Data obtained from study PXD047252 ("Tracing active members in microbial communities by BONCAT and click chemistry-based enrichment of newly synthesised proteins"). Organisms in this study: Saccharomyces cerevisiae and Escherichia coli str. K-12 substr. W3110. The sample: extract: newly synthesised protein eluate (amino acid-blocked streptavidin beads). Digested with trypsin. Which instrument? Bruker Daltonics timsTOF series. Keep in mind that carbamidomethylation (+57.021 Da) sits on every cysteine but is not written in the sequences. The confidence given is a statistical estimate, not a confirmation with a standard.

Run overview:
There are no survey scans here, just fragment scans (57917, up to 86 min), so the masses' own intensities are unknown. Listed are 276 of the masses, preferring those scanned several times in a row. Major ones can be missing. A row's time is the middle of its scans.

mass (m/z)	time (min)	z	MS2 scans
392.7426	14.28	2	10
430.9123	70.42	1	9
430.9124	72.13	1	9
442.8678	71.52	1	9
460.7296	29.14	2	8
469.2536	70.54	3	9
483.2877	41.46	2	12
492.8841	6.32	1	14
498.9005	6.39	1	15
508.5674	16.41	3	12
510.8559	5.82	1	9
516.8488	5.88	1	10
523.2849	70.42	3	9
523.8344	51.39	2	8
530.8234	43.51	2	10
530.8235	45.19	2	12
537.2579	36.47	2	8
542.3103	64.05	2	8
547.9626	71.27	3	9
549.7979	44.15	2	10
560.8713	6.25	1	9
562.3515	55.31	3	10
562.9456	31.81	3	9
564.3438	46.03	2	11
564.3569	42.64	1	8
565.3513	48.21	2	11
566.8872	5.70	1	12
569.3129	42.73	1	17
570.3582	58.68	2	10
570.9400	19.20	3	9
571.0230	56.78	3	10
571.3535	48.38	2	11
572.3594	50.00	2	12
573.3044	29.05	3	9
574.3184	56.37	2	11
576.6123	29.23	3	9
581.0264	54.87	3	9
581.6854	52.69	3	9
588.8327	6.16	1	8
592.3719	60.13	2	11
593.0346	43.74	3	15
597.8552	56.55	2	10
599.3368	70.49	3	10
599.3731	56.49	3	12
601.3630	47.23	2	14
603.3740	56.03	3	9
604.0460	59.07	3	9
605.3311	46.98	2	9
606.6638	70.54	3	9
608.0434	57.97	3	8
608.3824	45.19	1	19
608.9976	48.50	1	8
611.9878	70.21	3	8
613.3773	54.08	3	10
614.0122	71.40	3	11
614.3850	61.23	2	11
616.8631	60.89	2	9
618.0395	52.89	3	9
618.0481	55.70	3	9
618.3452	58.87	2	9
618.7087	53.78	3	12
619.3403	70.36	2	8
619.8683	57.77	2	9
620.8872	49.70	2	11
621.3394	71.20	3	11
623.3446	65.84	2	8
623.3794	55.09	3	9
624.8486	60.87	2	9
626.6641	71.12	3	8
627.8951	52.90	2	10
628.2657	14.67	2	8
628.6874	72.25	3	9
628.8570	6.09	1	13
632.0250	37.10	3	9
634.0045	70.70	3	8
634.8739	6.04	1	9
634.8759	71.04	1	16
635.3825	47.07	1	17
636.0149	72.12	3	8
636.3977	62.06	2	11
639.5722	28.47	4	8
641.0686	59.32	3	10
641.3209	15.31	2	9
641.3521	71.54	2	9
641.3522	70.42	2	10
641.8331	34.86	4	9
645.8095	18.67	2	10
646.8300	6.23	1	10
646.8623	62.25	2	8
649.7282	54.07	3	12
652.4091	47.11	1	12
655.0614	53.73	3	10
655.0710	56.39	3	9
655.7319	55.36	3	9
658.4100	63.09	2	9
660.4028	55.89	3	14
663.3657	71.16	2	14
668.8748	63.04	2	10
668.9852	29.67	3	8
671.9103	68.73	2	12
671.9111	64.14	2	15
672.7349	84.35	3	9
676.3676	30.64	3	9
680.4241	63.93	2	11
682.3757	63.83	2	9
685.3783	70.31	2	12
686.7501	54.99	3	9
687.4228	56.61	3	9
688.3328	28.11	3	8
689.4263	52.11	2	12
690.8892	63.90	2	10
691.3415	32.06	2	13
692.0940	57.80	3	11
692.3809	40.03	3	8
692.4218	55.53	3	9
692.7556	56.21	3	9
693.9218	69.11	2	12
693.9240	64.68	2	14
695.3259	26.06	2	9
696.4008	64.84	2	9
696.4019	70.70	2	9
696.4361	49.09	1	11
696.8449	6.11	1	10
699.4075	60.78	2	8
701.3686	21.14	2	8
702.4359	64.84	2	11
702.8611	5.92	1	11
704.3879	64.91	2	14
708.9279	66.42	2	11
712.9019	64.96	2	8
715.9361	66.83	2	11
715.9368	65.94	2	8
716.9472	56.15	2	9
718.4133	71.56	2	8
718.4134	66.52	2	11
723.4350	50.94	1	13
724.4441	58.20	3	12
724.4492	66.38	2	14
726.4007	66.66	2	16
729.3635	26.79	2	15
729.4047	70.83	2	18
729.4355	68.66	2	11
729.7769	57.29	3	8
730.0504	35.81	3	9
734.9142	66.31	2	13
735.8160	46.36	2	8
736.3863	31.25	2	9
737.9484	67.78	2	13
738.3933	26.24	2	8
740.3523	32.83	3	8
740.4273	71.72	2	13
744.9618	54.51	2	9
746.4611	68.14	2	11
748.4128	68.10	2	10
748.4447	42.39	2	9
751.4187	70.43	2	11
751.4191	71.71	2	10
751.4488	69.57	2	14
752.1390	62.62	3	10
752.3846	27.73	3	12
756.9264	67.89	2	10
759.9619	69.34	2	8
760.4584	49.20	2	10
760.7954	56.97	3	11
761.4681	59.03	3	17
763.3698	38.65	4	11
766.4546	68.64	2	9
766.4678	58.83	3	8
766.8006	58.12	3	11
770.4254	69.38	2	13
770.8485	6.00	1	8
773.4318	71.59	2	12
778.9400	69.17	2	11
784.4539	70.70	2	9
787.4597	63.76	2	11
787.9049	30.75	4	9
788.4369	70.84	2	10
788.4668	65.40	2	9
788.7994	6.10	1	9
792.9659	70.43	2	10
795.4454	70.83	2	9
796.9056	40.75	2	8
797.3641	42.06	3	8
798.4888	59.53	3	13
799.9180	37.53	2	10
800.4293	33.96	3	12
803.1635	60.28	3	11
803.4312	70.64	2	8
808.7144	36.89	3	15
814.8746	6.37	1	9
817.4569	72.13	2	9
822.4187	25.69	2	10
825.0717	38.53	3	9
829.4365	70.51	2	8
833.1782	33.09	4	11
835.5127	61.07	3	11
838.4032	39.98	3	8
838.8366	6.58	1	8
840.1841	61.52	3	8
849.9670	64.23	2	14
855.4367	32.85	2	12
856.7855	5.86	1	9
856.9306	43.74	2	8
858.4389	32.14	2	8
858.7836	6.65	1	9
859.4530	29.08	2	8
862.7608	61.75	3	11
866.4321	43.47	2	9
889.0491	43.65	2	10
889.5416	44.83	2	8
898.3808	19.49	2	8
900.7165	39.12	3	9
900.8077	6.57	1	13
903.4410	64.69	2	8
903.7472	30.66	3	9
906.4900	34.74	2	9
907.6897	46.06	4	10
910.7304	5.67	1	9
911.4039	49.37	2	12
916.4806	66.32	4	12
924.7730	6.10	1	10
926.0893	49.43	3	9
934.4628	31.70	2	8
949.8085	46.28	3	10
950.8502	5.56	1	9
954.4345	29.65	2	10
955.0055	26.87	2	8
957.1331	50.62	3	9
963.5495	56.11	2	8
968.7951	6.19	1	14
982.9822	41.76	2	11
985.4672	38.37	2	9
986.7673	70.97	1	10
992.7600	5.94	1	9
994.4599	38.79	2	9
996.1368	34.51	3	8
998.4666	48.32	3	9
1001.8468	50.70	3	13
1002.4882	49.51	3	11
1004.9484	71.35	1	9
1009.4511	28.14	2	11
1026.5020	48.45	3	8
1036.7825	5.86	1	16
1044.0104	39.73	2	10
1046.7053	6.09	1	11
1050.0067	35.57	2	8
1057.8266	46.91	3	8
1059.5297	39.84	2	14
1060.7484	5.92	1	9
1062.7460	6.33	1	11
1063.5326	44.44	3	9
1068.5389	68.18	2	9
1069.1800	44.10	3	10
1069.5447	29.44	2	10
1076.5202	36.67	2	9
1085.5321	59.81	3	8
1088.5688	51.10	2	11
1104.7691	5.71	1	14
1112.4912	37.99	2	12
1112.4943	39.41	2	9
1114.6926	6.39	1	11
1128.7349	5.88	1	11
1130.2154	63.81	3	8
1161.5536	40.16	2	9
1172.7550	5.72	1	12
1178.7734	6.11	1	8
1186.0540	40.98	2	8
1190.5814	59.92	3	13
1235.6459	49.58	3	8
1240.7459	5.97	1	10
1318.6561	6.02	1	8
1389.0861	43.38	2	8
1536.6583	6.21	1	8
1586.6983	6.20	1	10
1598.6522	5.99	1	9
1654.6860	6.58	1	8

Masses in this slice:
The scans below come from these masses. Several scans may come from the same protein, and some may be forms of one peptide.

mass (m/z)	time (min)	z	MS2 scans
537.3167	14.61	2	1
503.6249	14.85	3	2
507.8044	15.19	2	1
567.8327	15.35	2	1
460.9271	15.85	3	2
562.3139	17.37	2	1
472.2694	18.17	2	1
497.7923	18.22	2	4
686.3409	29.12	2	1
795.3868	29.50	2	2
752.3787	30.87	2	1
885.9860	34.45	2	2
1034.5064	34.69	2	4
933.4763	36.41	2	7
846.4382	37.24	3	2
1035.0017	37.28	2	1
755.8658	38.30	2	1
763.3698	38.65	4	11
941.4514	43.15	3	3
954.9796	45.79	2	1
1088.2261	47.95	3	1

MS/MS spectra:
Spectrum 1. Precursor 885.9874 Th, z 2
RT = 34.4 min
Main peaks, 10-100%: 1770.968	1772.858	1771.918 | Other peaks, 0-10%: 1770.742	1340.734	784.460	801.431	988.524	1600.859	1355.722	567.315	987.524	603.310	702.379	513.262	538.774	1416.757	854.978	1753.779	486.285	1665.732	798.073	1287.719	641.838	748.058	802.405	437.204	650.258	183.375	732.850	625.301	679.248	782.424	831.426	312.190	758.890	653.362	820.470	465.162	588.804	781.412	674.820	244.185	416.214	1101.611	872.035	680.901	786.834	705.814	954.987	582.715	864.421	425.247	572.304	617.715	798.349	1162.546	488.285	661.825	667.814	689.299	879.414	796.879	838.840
Top candidate: GIGKESVIWVVDGGNIK, probable, 85%
Identified fragments: [(1770.968, "prec"), (1340.734, "b13"), (784.460, "b8"), (801.431, "y8"), (1600.859, "y15"), (987.524, "y9"), (603.310, "y6"), (702.379, "y7"), (653.362, "b7-H2O"), (572.304, "b6"), (488.285, "y5")]

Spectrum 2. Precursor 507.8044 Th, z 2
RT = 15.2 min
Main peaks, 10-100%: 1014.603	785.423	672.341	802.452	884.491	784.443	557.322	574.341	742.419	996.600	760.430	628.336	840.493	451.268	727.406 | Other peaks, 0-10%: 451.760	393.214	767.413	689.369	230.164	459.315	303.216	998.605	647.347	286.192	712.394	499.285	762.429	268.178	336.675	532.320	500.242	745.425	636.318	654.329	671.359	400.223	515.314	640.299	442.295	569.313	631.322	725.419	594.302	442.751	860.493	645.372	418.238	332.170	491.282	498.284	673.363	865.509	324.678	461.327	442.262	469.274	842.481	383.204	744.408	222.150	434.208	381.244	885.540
Top candidate: LVLDDRKR, confident, 99%
Identified fragments: [(1014.603, "prec"), (785.423, "y6-NH3"), (672.341, "y5-NH3"), (802.452, "y6"), (884.491, "y7-NH3"), (784.443, "y6-H2O"), (574.341, "y4"), (840.493, "b7"), (451.268, "y7 2+"), (393.214, "y6-NH3 2+"), (689.369, "y5"), (459.315, "y3"), (303.216, "y2"), (712.394, "b6"), (336.675, "y5-NH3 2+"), (671.359, "y5-H2O"), (442.751, "y7-NH3 2+"), (442.262, "y7-H2O 2+")]

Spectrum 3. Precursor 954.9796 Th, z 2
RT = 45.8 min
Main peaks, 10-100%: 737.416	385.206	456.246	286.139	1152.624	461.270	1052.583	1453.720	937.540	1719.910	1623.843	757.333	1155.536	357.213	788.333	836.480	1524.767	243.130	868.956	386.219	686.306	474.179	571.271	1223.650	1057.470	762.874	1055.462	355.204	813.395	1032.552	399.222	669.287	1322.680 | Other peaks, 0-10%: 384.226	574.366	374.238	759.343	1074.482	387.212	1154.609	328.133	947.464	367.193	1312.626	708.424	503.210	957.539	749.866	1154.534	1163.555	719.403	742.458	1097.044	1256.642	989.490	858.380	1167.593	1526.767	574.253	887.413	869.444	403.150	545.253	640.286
Top candidate: [Carbamyl]-ELVADDATNTVYISGIGK, probable, 90%
Identified fragments: [(737.416, "y7"), (385.206, "b3"), (456.246, "b4"), (286.139, "b2"), (1152.624, "y11"), (461.270, "y5"), (1453.720, "y14"), (937.540, "y9"), (1719.910, "y17-NH3"), (1623.843, "y16"), (757.333, "b7"), (1155.536, "b11-NH3"), (357.213, "a3"), (836.480, "y8"), (1524.767, "y15"), (868.956, "y17 2+"), (686.306, "b6"), (571.271, "b5"), (1223.650, "y12"), (762.874, "y15 2+"), (1055.462, "b10-H2O"), (399.222, "internal LVAD"), (574.366, "y6"), (374.238, "y4"), (367.193, "b3-H2O"), (1154.534, "b11-H2O"), (719.403, "y7-H2O"), (858.380, "b8")]

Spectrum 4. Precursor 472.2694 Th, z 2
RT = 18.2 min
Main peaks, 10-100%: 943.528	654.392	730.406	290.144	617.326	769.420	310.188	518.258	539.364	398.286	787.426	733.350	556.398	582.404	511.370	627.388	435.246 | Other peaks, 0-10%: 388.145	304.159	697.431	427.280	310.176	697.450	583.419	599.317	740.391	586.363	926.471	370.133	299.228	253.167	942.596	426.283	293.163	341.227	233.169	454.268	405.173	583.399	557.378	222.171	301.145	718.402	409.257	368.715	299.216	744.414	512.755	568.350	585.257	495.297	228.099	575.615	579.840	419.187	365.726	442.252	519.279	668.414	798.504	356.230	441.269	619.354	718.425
Top candidate: GRLVLDDR, confident, 99%
Identified fragments: [(943.528, "prec"), (654.392, "b6"), (730.406, "y6"), (290.144, "y2"), (617.326, "y5"), (769.420, "b7"), (310.188, "b3-NH3"), (518.258, "y4"), (539.364, "b5"), (398.286, "a4"), (511.370, "a5"), (435.246, "y7-NH3 2+"), (388.145, "y3-NH3"), (599.317, "y5-H2O"), (426.283, "b4"), (405.173, "y3"), (409.257, "b4-NH3"), (299.216, "a3"), (441.269, "internal LVLD")]

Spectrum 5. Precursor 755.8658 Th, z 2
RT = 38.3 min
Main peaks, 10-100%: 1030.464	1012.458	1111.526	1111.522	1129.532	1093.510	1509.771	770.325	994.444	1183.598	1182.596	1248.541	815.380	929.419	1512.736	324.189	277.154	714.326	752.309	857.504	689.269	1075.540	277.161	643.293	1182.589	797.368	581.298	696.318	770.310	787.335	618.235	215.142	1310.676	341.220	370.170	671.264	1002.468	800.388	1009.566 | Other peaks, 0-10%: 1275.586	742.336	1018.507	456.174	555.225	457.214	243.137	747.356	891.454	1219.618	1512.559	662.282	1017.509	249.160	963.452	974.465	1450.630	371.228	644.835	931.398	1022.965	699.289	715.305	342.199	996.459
Top candidate: ELVADDATNTVYIS, confident, 99%
Identified fragments: [(1030.464, "b10"), (1012.458, "b10-H2O"), (1111.526, "b11-H2O"), (1129.532, "b11"), (815.380, "b8"), (929.419, "b9"), (324.189, "b3-H2O"), (714.326, "b7"), (643.293, "b6"), (797.368, "b8-H2O"), (696.318, "b7-H2O"), (215.142, "a2"), (1002.468, "a10"), (1275.586, "b12-NH3"), (243.137, "b2"), (747.356, "prec-NH3 2+"), (342.199, "b3")]

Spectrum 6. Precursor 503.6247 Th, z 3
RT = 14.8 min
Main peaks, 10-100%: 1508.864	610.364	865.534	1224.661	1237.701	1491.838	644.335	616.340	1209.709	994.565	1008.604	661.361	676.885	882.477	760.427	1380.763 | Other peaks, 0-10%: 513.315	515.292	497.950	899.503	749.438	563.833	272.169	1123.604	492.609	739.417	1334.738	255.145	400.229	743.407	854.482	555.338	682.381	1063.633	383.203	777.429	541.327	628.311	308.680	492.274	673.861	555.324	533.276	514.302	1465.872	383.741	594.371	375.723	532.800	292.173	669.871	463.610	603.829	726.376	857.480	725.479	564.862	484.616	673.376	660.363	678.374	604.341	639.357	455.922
Top candidate: KRTEEVRPLQPR, confident, 99%
Identified fragments: [(1508.864, "prec"), (610.364, "y5"), (865.534, "y7"), (1224.661, "y10"), (1237.701, "b10"), (644.335, "b5"), (616.340, "a5"), (1209.709, "a10"), (994.565, "y8"), (882.477, "b7-NH3"), (1380.763, "y11"), (513.315, "y4"), (515.292, "b4"), (497.950, "prec-NH3 3+"), (899.503, "b7"), (749.438, "y6-NH3"), (272.169, "y2"), (1123.604, "y9"), (1334.738, "b11"), (255.145, "y2-NH3"), (400.229, "y3"), (743.407, "b6"), (682.381, "y11-NH3 2+"), (383.203, "y3-NH3"), (555.324, "b9 2+"), (383.741, "y6 2+"), (603.829, "y10-H2O 2+"), (726.376, "b6-NH3")]

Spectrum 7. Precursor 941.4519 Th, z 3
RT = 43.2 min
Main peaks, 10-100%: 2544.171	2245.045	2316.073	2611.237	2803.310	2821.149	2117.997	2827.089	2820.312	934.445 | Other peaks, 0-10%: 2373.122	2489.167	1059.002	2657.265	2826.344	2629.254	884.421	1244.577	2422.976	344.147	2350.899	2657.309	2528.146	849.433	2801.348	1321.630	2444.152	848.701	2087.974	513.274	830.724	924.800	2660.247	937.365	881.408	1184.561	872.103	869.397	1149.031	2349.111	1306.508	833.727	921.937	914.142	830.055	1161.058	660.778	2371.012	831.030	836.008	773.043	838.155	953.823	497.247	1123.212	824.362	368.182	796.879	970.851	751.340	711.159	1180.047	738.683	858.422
Top candidate: no peptide assigned

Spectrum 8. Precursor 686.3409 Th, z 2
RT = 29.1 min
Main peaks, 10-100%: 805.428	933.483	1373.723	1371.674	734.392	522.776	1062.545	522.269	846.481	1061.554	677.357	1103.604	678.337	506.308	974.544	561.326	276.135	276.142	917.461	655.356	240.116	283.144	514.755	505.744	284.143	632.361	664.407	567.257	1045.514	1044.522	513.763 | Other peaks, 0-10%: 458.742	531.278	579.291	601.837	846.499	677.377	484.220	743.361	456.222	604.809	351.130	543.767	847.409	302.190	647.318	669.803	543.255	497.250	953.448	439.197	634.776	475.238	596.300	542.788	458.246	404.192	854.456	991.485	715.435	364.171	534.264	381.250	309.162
Top candidate: YFQQAGNGIFAR, confident, 99%
Identified fragments: [(805.428, "y8"), (933.483, "y9"), (1371.674, "prec"), (734.392, "y7"), (1061.554, "y10"), (506.308, "y4"), (283.144, "a2"), (567.257, "b4"), (1044.522, "y10-NH3"), (458.742, "y9-NH3 2+"), (531.278, "y10 2+"), (677.377, "y6"), (604.809, "y11 2+"), (439.197, "b3"), (596.300, "y11-NH3 2+"), (404.192, "internal FQQ")]

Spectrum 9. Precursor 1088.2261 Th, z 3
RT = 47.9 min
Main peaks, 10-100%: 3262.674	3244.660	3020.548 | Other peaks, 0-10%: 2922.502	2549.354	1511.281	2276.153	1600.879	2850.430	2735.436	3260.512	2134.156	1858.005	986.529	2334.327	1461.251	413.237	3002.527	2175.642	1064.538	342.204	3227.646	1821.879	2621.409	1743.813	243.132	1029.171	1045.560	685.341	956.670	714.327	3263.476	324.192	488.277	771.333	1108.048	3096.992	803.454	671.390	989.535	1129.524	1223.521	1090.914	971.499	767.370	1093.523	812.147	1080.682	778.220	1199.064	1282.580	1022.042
Relative to scan 1, the neutral mass is about 1491.70 Da heavier. The peaks in common include that scan's y5 and y15. Shifted by that mass: that scan's b8 to 2276.153 (b22 here).
Top candidate: ELVADDATNTVYISGIGKESVIWVVDGGNIK, probable, 90%
Identified fragments: [(3262.674, "prec"), (3020.548, "y29"), (2549.354, "y24"), (2276.153, "b22"), (1600.879, "y15"), (2850.430, "y27"), (2735.436, "y26"), (2134.156, "y20"), (1858.005, "y18"), (1461.251, "y28 2+"), (413.237, "b4"), (3002.527, "y29-H2O"), (342.204, "b3"), (243.132, "b2"), (685.341, "y7-NH3"), (714.327, "b7"), (324.192, "b3-H2O"), (488.277, "y5"), (1129.524, "b11")]

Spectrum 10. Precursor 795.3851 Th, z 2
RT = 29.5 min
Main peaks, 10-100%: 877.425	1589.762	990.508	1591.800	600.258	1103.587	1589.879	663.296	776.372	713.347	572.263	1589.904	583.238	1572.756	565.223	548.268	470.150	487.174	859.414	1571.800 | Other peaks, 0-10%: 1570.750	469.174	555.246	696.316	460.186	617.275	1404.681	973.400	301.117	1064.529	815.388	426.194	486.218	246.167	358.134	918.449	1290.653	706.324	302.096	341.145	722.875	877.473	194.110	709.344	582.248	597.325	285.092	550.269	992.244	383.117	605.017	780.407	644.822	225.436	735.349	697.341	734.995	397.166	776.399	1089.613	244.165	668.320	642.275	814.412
Top candidate: NADGELITIDTADNK, confident, 99%
Identified fragments: [(877.425, "y8"), (1589.762, "prec"), (990.508, "y9"), (600.258, "b6"), (1103.587, "y10"), (663.296, "y6"), (776.372, "y7"), (713.347, "b7"), (572.263, "a6"), (583.238, "b6-NH3"), (548.268, "y5"), (470.150, "b5-NH3"), (487.174, "b5"), (859.414, "y8-H2O"), (469.174, "b5-H2O"), (696.316, "b7-NH3"), (1404.681, "y13"), (301.117, "b3"), (358.134, "b4"), (302.096, "internal DGE"), (582.248, "b6-H2O")]

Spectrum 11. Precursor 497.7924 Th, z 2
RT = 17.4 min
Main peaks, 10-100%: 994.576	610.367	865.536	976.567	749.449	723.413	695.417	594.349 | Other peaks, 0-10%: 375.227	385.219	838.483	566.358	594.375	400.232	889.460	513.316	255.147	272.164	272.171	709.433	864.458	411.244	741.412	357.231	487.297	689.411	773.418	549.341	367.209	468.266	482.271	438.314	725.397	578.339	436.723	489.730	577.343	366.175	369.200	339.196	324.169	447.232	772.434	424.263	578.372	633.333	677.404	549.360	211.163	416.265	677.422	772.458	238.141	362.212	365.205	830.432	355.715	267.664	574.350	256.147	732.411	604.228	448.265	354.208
Compared with scan 6, this peptide measures about 514.28 Da lighter. The peaks in common include that scan's y2, y3, y4, y5 and y7. Moved by the same mass: scan 6's b7 to 385.219 (b3 here), b10 to 723.413 (b6 here).
Top candidate: EVRPLQPR, confident, 98%
Identified fragments: [(994.576, "prec"), (610.367, "y5"), (865.536, "y7"), (749.449, "y6-NH3"), (723.413, "b6"), (695.417, "a6"), (375.227, "y6-NH3 2+"), (385.219, "b3"), (400.232, "y3"), (513.316, "y4"), (255.147, "y2-NH3"), (272.171, "y2"), (367.209, "b3-H2O"), (482.271, "b4"), (577.343, "b5-H2O"), (362.212, "b6 2+")]

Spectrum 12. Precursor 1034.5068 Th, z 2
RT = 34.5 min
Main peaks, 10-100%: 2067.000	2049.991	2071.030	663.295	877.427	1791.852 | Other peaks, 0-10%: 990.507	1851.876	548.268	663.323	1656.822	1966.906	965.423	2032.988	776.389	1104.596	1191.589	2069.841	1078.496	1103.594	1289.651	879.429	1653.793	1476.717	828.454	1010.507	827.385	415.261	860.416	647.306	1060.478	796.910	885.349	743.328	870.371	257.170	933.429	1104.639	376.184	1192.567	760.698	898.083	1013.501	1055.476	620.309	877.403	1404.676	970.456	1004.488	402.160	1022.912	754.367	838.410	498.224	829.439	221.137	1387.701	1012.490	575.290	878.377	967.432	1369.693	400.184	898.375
Compared with scan 10, the neutral mass is about 478.24 Da heavier. Recurring here: scan 10's y5, y6, y7, y8, y9, y10 and y13. Shifted by that mass: that scan's b5 to 965.423 (b9 here), b6 to 1078.496 (b10 here), b7 to 1191.589 (b11 here).
Top candidate: LYTTNADGELITIDTADNK, confident, 99%
Identified fragments: [(663.295, "y6"), (877.427, "y8"), (1791.852, "y17"), (990.507, "y9"), (548.268, "y5"), (965.423, "b9"), (776.389, "y7"), (1104.596, "y10 isotope"), (1191.589, "b11"), (1078.496, "b10"), (1103.594, "y10"), (1289.651, "y12"), (647.306, "b6-NH3"), (1060.478, "b10-H2O"), (376.184, "y3"), (1404.676, "y13"), (402.160, "internal TNAD"), (1387.701, "b13-H2O"), (575.290, "b5-H2O")]

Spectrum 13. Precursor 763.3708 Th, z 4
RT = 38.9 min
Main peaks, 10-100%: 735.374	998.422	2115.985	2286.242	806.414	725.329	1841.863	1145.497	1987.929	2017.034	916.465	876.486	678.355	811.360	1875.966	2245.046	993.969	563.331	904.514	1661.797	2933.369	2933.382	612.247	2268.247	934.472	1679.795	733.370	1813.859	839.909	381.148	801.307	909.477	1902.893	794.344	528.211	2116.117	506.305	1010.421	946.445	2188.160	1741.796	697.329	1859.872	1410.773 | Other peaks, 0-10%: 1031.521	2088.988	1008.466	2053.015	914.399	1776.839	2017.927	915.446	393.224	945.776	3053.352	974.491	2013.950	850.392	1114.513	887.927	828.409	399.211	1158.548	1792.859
Top candidate: VDEIATDVDKTPHAWYFQQAGN[Deamidated]GIFAR, probable, 90%
Identified fragments: [(735.374, "y7"), (806.414, "y8"), (1841.863, "b16"), (678.355, "y6"), (2245.046, "b19"), (563.331, "y5"), (1661.797, "b15-NH3"), (2933.382, "y26-H2O"), (934.472, "y9"), (839.909, "b15 2+"), (506.305, "y4"), (393.224, "y3"), (1114.513, "b19-NH3 2+"), (1158.548, "b20 2+")]

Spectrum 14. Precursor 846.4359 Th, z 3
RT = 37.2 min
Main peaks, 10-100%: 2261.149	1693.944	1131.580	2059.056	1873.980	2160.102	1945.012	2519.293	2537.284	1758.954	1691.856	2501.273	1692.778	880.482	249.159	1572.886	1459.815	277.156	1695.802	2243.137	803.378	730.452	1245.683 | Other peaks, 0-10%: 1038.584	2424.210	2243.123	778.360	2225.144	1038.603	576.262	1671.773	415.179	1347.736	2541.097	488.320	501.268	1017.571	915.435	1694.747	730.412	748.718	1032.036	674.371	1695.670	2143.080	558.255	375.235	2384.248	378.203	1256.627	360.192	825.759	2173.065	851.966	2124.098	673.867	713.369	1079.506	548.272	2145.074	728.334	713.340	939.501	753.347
Compared with scan 12, this peptide measures about 469.29 Da heavier. Shifted by that mass: that scan's y5 to 1017.571 (y9 here), y7 to 1245.683 (y11 here), y9 to 1459.815 (y13 here), y10 to 1572.886 (y14 here), y12 to 1758.954 (y16 here).
Top candidate: LYTTNADGELITIDTADNKILSR, confident, 99%
Identified fragments: [(2261.149, "y21"), (2059.056, "y19"), (1873.980, "y17"), (2160.102, "y20"), (1945.012, "y18"), (1758.954, "y16"), (249.159, "a2"), (1572.886, "y14"), (1459.815, "y13"), (277.156, "b2"), (2243.137, "y21-H2O"), (730.452, "y6"), (1245.683, "y11"), (2424.210, "y22"), (576.262, "b5-NH3"), (415.179, "internal DGEL"), (488.320, "y4"), (1017.571, "y9"), (730.412, "y13 2+"), (674.371, "y12 2+ isotope"), (2143.080, "y20-NH3"), (375.235, "y3"), (378.203, "b3"), (360.192, "b3-H2O"), (673.867, "y12 2+"), (2145.074, "b20-H2O")]

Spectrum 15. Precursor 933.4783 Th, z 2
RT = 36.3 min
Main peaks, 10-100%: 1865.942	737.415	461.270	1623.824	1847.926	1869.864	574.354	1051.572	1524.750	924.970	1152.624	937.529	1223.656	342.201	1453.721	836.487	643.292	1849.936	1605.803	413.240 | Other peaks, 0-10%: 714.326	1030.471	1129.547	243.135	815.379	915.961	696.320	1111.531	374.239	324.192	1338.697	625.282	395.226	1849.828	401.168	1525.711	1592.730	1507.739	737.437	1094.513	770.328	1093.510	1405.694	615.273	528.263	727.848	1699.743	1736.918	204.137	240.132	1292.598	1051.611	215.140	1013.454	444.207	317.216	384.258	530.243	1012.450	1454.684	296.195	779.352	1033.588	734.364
Relative to scan 3, this peptide measures about 43.00 Da lighter. Shared peaks include that scan's y7, y8, y9, y11, y12, y14, y15 and y16. Shifted by that mass: scan 3's b2 to 243.135, b3 to 342.201, b4 to 413.240, b5 to 528.263, b6 to 643.292.
Top candidate: ELVADDATNTVYISGIGK, confident, 99%
Identified fragments: [(1865.942, "prec"), (737.415, "y7"), (461.270, "y5"), (1623.824, "y16"), (574.354, "y6"), (1051.572, "y10"), (1524.750, "y15"), (924.970, "prec-NH3 2+"), (1152.624, "y11"), (937.529, "y9"), (1223.656, "y12"), (342.201, "b3"), (1453.721, "y14"), (836.487, "y8"), (643.292, "b6"), (1605.803, "y16-H2O"), (413.240, "b4"), (714.326, "b7"), (1030.471, "b10"), (1129.547, "b11"), (243.135, "b2"), (815.379, "b8"), (696.320, "b7-H2O"), (1111.531, "b11-H2O"), (374.239, "y4"), (324.192, "b3-H2O"), (1338.697, "y13"), (625.282, "b6-H2O"), (395.226, "b4-H2O"), (401.168, "internal VADD"), (1507.739, "y15-NH3"), (1405.694, "b13"), (528.263, "b5"), (1736.918, "y17"), (204.137, "y2"), (1292.598, "b12"), (215.140, "a2"), (1013.454, "b10-NH3"), (317.216, "y3"), (1012.450, "b10-H2O"), (1033.588, "y10-H2O")]

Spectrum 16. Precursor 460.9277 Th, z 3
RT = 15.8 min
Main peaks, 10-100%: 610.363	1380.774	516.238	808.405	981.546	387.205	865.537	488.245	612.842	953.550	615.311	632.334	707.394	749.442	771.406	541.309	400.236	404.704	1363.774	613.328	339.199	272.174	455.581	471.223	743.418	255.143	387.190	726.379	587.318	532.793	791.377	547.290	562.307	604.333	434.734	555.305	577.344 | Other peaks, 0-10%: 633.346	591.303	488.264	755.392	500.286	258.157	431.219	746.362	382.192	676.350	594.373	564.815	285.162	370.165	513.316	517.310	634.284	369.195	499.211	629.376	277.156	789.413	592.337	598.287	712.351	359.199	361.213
Relative to scan 6, the neutral mass is about 128.09 Da lighter. Recurring here: that scan's y2, y3, y4, y5 and y7. Moved by the same mass: that scan's b4 to 387.205 (b3 here), b5 to 516.238 (b4 here), b6 to 615.311 (b5 here), b7 to 771.406 (b6 here).
Top candidate: RTEEVRPLQPR, confident, 99%
Identified fragments: [(610.363, "y5"), (1380.774, "prec"), (516.238, "b4"), (981.546, "b8"), (387.205, "b3"), (865.537, "y7"), (488.245, "a4"), (612.842, "y10 2+"), (953.550, "a8"), (615.311, "b5"), (749.442, "y6-NH3"), (771.406, "b6"), (400.236, "y3"), (272.174, "y2"), (743.418, "a6"), (255.143, "y2-NH3"), (587.318, "a5"), (562.307, "y9 2+"), (604.333, "y10-NH3 2+"), (434.734, "b7 2+"), (555.305, "b9 2+"), (258.157, "b2"), (513.316, "y4"), (369.195, "b3-H2O"), (499.211, "b4-NH3"), (598.287, "b5-NH3"), (359.199, "a3")]

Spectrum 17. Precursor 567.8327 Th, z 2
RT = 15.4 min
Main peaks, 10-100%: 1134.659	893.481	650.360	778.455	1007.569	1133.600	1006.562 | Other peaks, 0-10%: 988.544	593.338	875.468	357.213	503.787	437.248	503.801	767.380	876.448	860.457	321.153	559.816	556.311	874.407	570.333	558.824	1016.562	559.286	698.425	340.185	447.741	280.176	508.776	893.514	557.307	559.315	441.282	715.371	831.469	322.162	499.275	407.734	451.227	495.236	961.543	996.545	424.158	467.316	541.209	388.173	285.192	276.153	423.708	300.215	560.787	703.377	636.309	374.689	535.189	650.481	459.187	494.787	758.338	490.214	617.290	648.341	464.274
Top candidate: KLDKGGVVYR, confident, 99%
Identified fragments: [(1134.659, "prec"), (893.481, "y8"), (650.360, "y6"), (778.455, "y7"), (1006.562, "y9"), (988.544, "y9-H2O"), (593.338, "y5"), (875.468, "y8-H2O"), (357.213, "b3"), (503.787, "y9 2+"), (437.248, "y3"), (876.448, "y8-NH3"), (321.153, "y2-NH3"), (558.824, "prec-H2O 2+"), (698.425, "b7"), (340.185, "b3-NH3"), (559.315, "prec-NH3 2+"), (494.787, "y9-H2O 2+")]

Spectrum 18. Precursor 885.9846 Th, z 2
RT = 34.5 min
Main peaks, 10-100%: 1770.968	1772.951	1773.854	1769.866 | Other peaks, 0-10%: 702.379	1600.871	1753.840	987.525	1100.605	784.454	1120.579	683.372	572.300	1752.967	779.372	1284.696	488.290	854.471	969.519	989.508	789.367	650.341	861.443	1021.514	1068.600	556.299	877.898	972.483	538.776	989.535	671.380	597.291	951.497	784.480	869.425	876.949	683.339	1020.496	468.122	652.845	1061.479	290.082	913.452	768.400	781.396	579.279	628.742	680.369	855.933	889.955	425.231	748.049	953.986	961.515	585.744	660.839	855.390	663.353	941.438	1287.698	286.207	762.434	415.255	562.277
Same precursor as scan 1 and at about the same time. Shared peaks include that scan's b6, b8, y5, y7, y9 and y15.
Top candidate: GIGKESVIWVVDGGNIK, possible, 60%
Identified fragments: [(1770.968, "prec"), (702.379, "y7"), (1600.871, "y15"), (987.525, "y9"), (1100.605, "y10"), (784.454, "b8"), (572.300, "b6"), (488.290, "y5"), (969.519, "y9-H2O"), (671.380, "b7")]

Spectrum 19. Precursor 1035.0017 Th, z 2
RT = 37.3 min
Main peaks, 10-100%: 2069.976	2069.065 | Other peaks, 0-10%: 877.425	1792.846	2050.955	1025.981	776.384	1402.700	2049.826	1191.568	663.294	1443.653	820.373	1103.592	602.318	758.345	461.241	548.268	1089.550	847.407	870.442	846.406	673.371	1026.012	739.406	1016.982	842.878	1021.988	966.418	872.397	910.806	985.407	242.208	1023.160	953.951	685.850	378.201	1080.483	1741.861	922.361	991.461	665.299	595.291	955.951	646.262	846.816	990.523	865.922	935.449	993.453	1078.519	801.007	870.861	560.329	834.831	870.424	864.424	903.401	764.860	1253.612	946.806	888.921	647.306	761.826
Against scan 12, the neutral mass is about 0.99 Da heavier. Recurring here: that scan's y5, y6, y7, y8, y9 and y10. Shifted by that mass: that scan's b9 to 966.418, y17 to 1792.846.
Top candidate: LYTTN[Deamidated]ADGELITIDTADNK, likely, 75% or LYTTNADGELITIDTADNK at M+1, unlikely, 10%
A deamidated peptide is hard to tell from a heavier isotope of the unmodified one.
Identified fragments (best match): [(877.425, "y8"), (1792.846, "y17"), (1025.981, "prec-H2O 2+"), (776.384, "y7"), (663.294, "y6"), (1103.592, "y10"), (461.241, "b4-H2O"), (548.268, "y5"), (846.406, "y16 2+"), (966.418, "b9"), (378.201, "b3"), (646.262, "y6-NH3"), (990.523, "y9"), (647.306, "b6-H2O")]

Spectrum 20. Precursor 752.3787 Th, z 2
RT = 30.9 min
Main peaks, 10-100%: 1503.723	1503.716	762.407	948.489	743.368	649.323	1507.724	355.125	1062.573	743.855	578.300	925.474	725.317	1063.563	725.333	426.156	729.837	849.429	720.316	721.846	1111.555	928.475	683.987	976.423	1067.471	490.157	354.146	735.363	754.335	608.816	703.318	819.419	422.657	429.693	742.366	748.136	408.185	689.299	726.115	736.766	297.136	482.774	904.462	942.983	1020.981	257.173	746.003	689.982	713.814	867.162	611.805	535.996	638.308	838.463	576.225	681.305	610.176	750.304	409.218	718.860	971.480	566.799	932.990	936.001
Top candidate: QENALWLATSQSR, possible, 60%
Identified fragments: [(762.407, "y7"), (948.489, "y8"), (743.368, "prec-H2O 2+"), (649.323, "y6"), (355.125, "b3-NH3"), (743.855, "prec-NH3 2+"), (578.300, "y5"), (725.333, "b6-NH3"), (426.156, "b4-NH3"), (354.146, "b3-H2O"), (742.366, "b6"), (566.799, "y10 2+")]

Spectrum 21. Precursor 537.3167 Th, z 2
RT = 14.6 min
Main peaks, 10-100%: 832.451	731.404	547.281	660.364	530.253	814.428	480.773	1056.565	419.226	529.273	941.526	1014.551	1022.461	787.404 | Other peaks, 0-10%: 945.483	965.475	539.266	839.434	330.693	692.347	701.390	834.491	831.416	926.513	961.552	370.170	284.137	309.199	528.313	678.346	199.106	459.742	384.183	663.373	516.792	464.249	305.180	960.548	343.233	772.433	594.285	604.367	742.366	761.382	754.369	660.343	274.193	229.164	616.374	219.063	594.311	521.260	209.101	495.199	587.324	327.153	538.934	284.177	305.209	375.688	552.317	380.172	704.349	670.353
Top candidate: LKTAIQNTGK, confident, 99%
Identified fragments: [(832.451, "y8"), (731.404, "y7"), (547.281, "y5"), (660.364, "y6"), (530.253, "y5-NH3"), (814.428, "y8-H2O"), (480.773, "y9 2+"), (419.226, "y4"), (529.273, "y5-H2O"), (330.693, "y6 2+"), (961.552, "y9 isotope"), (528.313, "prec-H2O 2+"), (305.180, "y3"), (960.548, "y9"), (343.233, "b3")]

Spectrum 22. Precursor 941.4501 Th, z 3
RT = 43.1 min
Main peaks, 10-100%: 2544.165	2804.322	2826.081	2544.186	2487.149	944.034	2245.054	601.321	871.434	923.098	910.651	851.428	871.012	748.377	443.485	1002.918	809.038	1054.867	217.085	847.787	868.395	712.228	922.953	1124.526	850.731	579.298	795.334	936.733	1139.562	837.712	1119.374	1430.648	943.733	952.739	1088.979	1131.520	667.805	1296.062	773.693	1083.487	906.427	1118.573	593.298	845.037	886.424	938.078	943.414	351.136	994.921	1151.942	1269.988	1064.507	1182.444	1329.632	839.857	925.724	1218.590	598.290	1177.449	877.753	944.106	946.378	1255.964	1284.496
Top candidate: unassigned

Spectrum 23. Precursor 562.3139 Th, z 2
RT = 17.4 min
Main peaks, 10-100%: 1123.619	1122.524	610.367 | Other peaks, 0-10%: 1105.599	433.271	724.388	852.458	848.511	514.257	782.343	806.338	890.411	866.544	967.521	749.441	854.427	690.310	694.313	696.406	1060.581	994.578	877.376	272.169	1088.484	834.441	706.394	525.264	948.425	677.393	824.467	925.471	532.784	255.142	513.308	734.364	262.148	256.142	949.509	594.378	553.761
Compared with scan 11, the neutral mass is about 129.04 Da heavier. Recurring here: that scan's y2, y4 and y5. Moved by the same mass: that scan's b3 to 514.257 (b4 here), b6 to 852.458 (b7 here), y7 to 994.578 (y8 here).
Top candidate: EEVRPLQPR, confident, 99%
Identified fragments: [(1123.619, "prec"), (610.367, "y5"), (433.271, "y7 2+"), (852.458, "b7"), (848.511, "y7-NH3"), (514.257, "b4"), (749.441, "y6-NH3"), (994.578, "y8"), (272.169, "y2"), (834.441, "b7-H2O"), (706.394, "b6-H2O"), (824.467, "a7"), (255.142, "y2-NH3"), (513.308, "y4"), (949.509, "b8")]

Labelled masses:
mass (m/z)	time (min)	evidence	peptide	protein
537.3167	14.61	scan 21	LKTAIQNTGK	yncE
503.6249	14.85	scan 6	KRTEEVRPLQPR	yncE
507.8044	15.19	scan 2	LVLDDRKR	yncE
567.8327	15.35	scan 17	KLDKGGVVYR	yncE
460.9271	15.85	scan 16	RTEEVRPLQPR	yncE
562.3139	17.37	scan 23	EEVRPLQPR	yncE
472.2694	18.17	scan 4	GRLVLDDR	yncE
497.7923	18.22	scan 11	EVRPLQPR	yncE
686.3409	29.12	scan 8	YFQQAGNGIFAR	pyrB
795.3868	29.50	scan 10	NADGELITIDTADNK	yncE
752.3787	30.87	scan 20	QENALWLATSQSR (uncertain)	yncE, if the peptide is right
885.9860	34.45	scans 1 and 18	GIGKESVIWVVDGGNIK	yncE
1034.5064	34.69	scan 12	LYTTNADGELITIDTADNK	yncE
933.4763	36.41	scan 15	ELVADDATNTVYISGIGK	yncE
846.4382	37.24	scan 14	LYTTNADGELITIDTADNKILSR	yncE
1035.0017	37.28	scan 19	LYTTN[Deamidated]ADGELITIDTADNK (uncertain)	yncE
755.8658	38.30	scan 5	ELVADDATNTVYIS	yncE
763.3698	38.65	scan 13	VDEIATDVDKTPHAWYFQQAGN[Deamidated]GIFAR	pyrB
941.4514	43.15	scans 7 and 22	unassigned	-
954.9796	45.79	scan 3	[Carbamyl]-ELVADDATNTVYISGIGK	yncE
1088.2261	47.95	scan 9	ELVADDATNTVYISGIGKESVIWVVDGGNIK	yncE

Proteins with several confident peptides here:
- Scans 1, 2, 3, 4, 5, 6, 9, 10, 11, 12, 14, 15, 16, 17, 19, 21 and 23: 15 peptides of Uncharacterized protein YncE (yncE, P76116). These scans cover residues 64-73, 125-185 and 199-221 of its 353 residues. Scans 18 and 20 may belong here too.
- Scans 8 and 13: 2 peptides of Aspartate carbamoyltransferase catalytic subunit (pyrB, P0A788). These scans cover residues 271-297 of its 311 residues.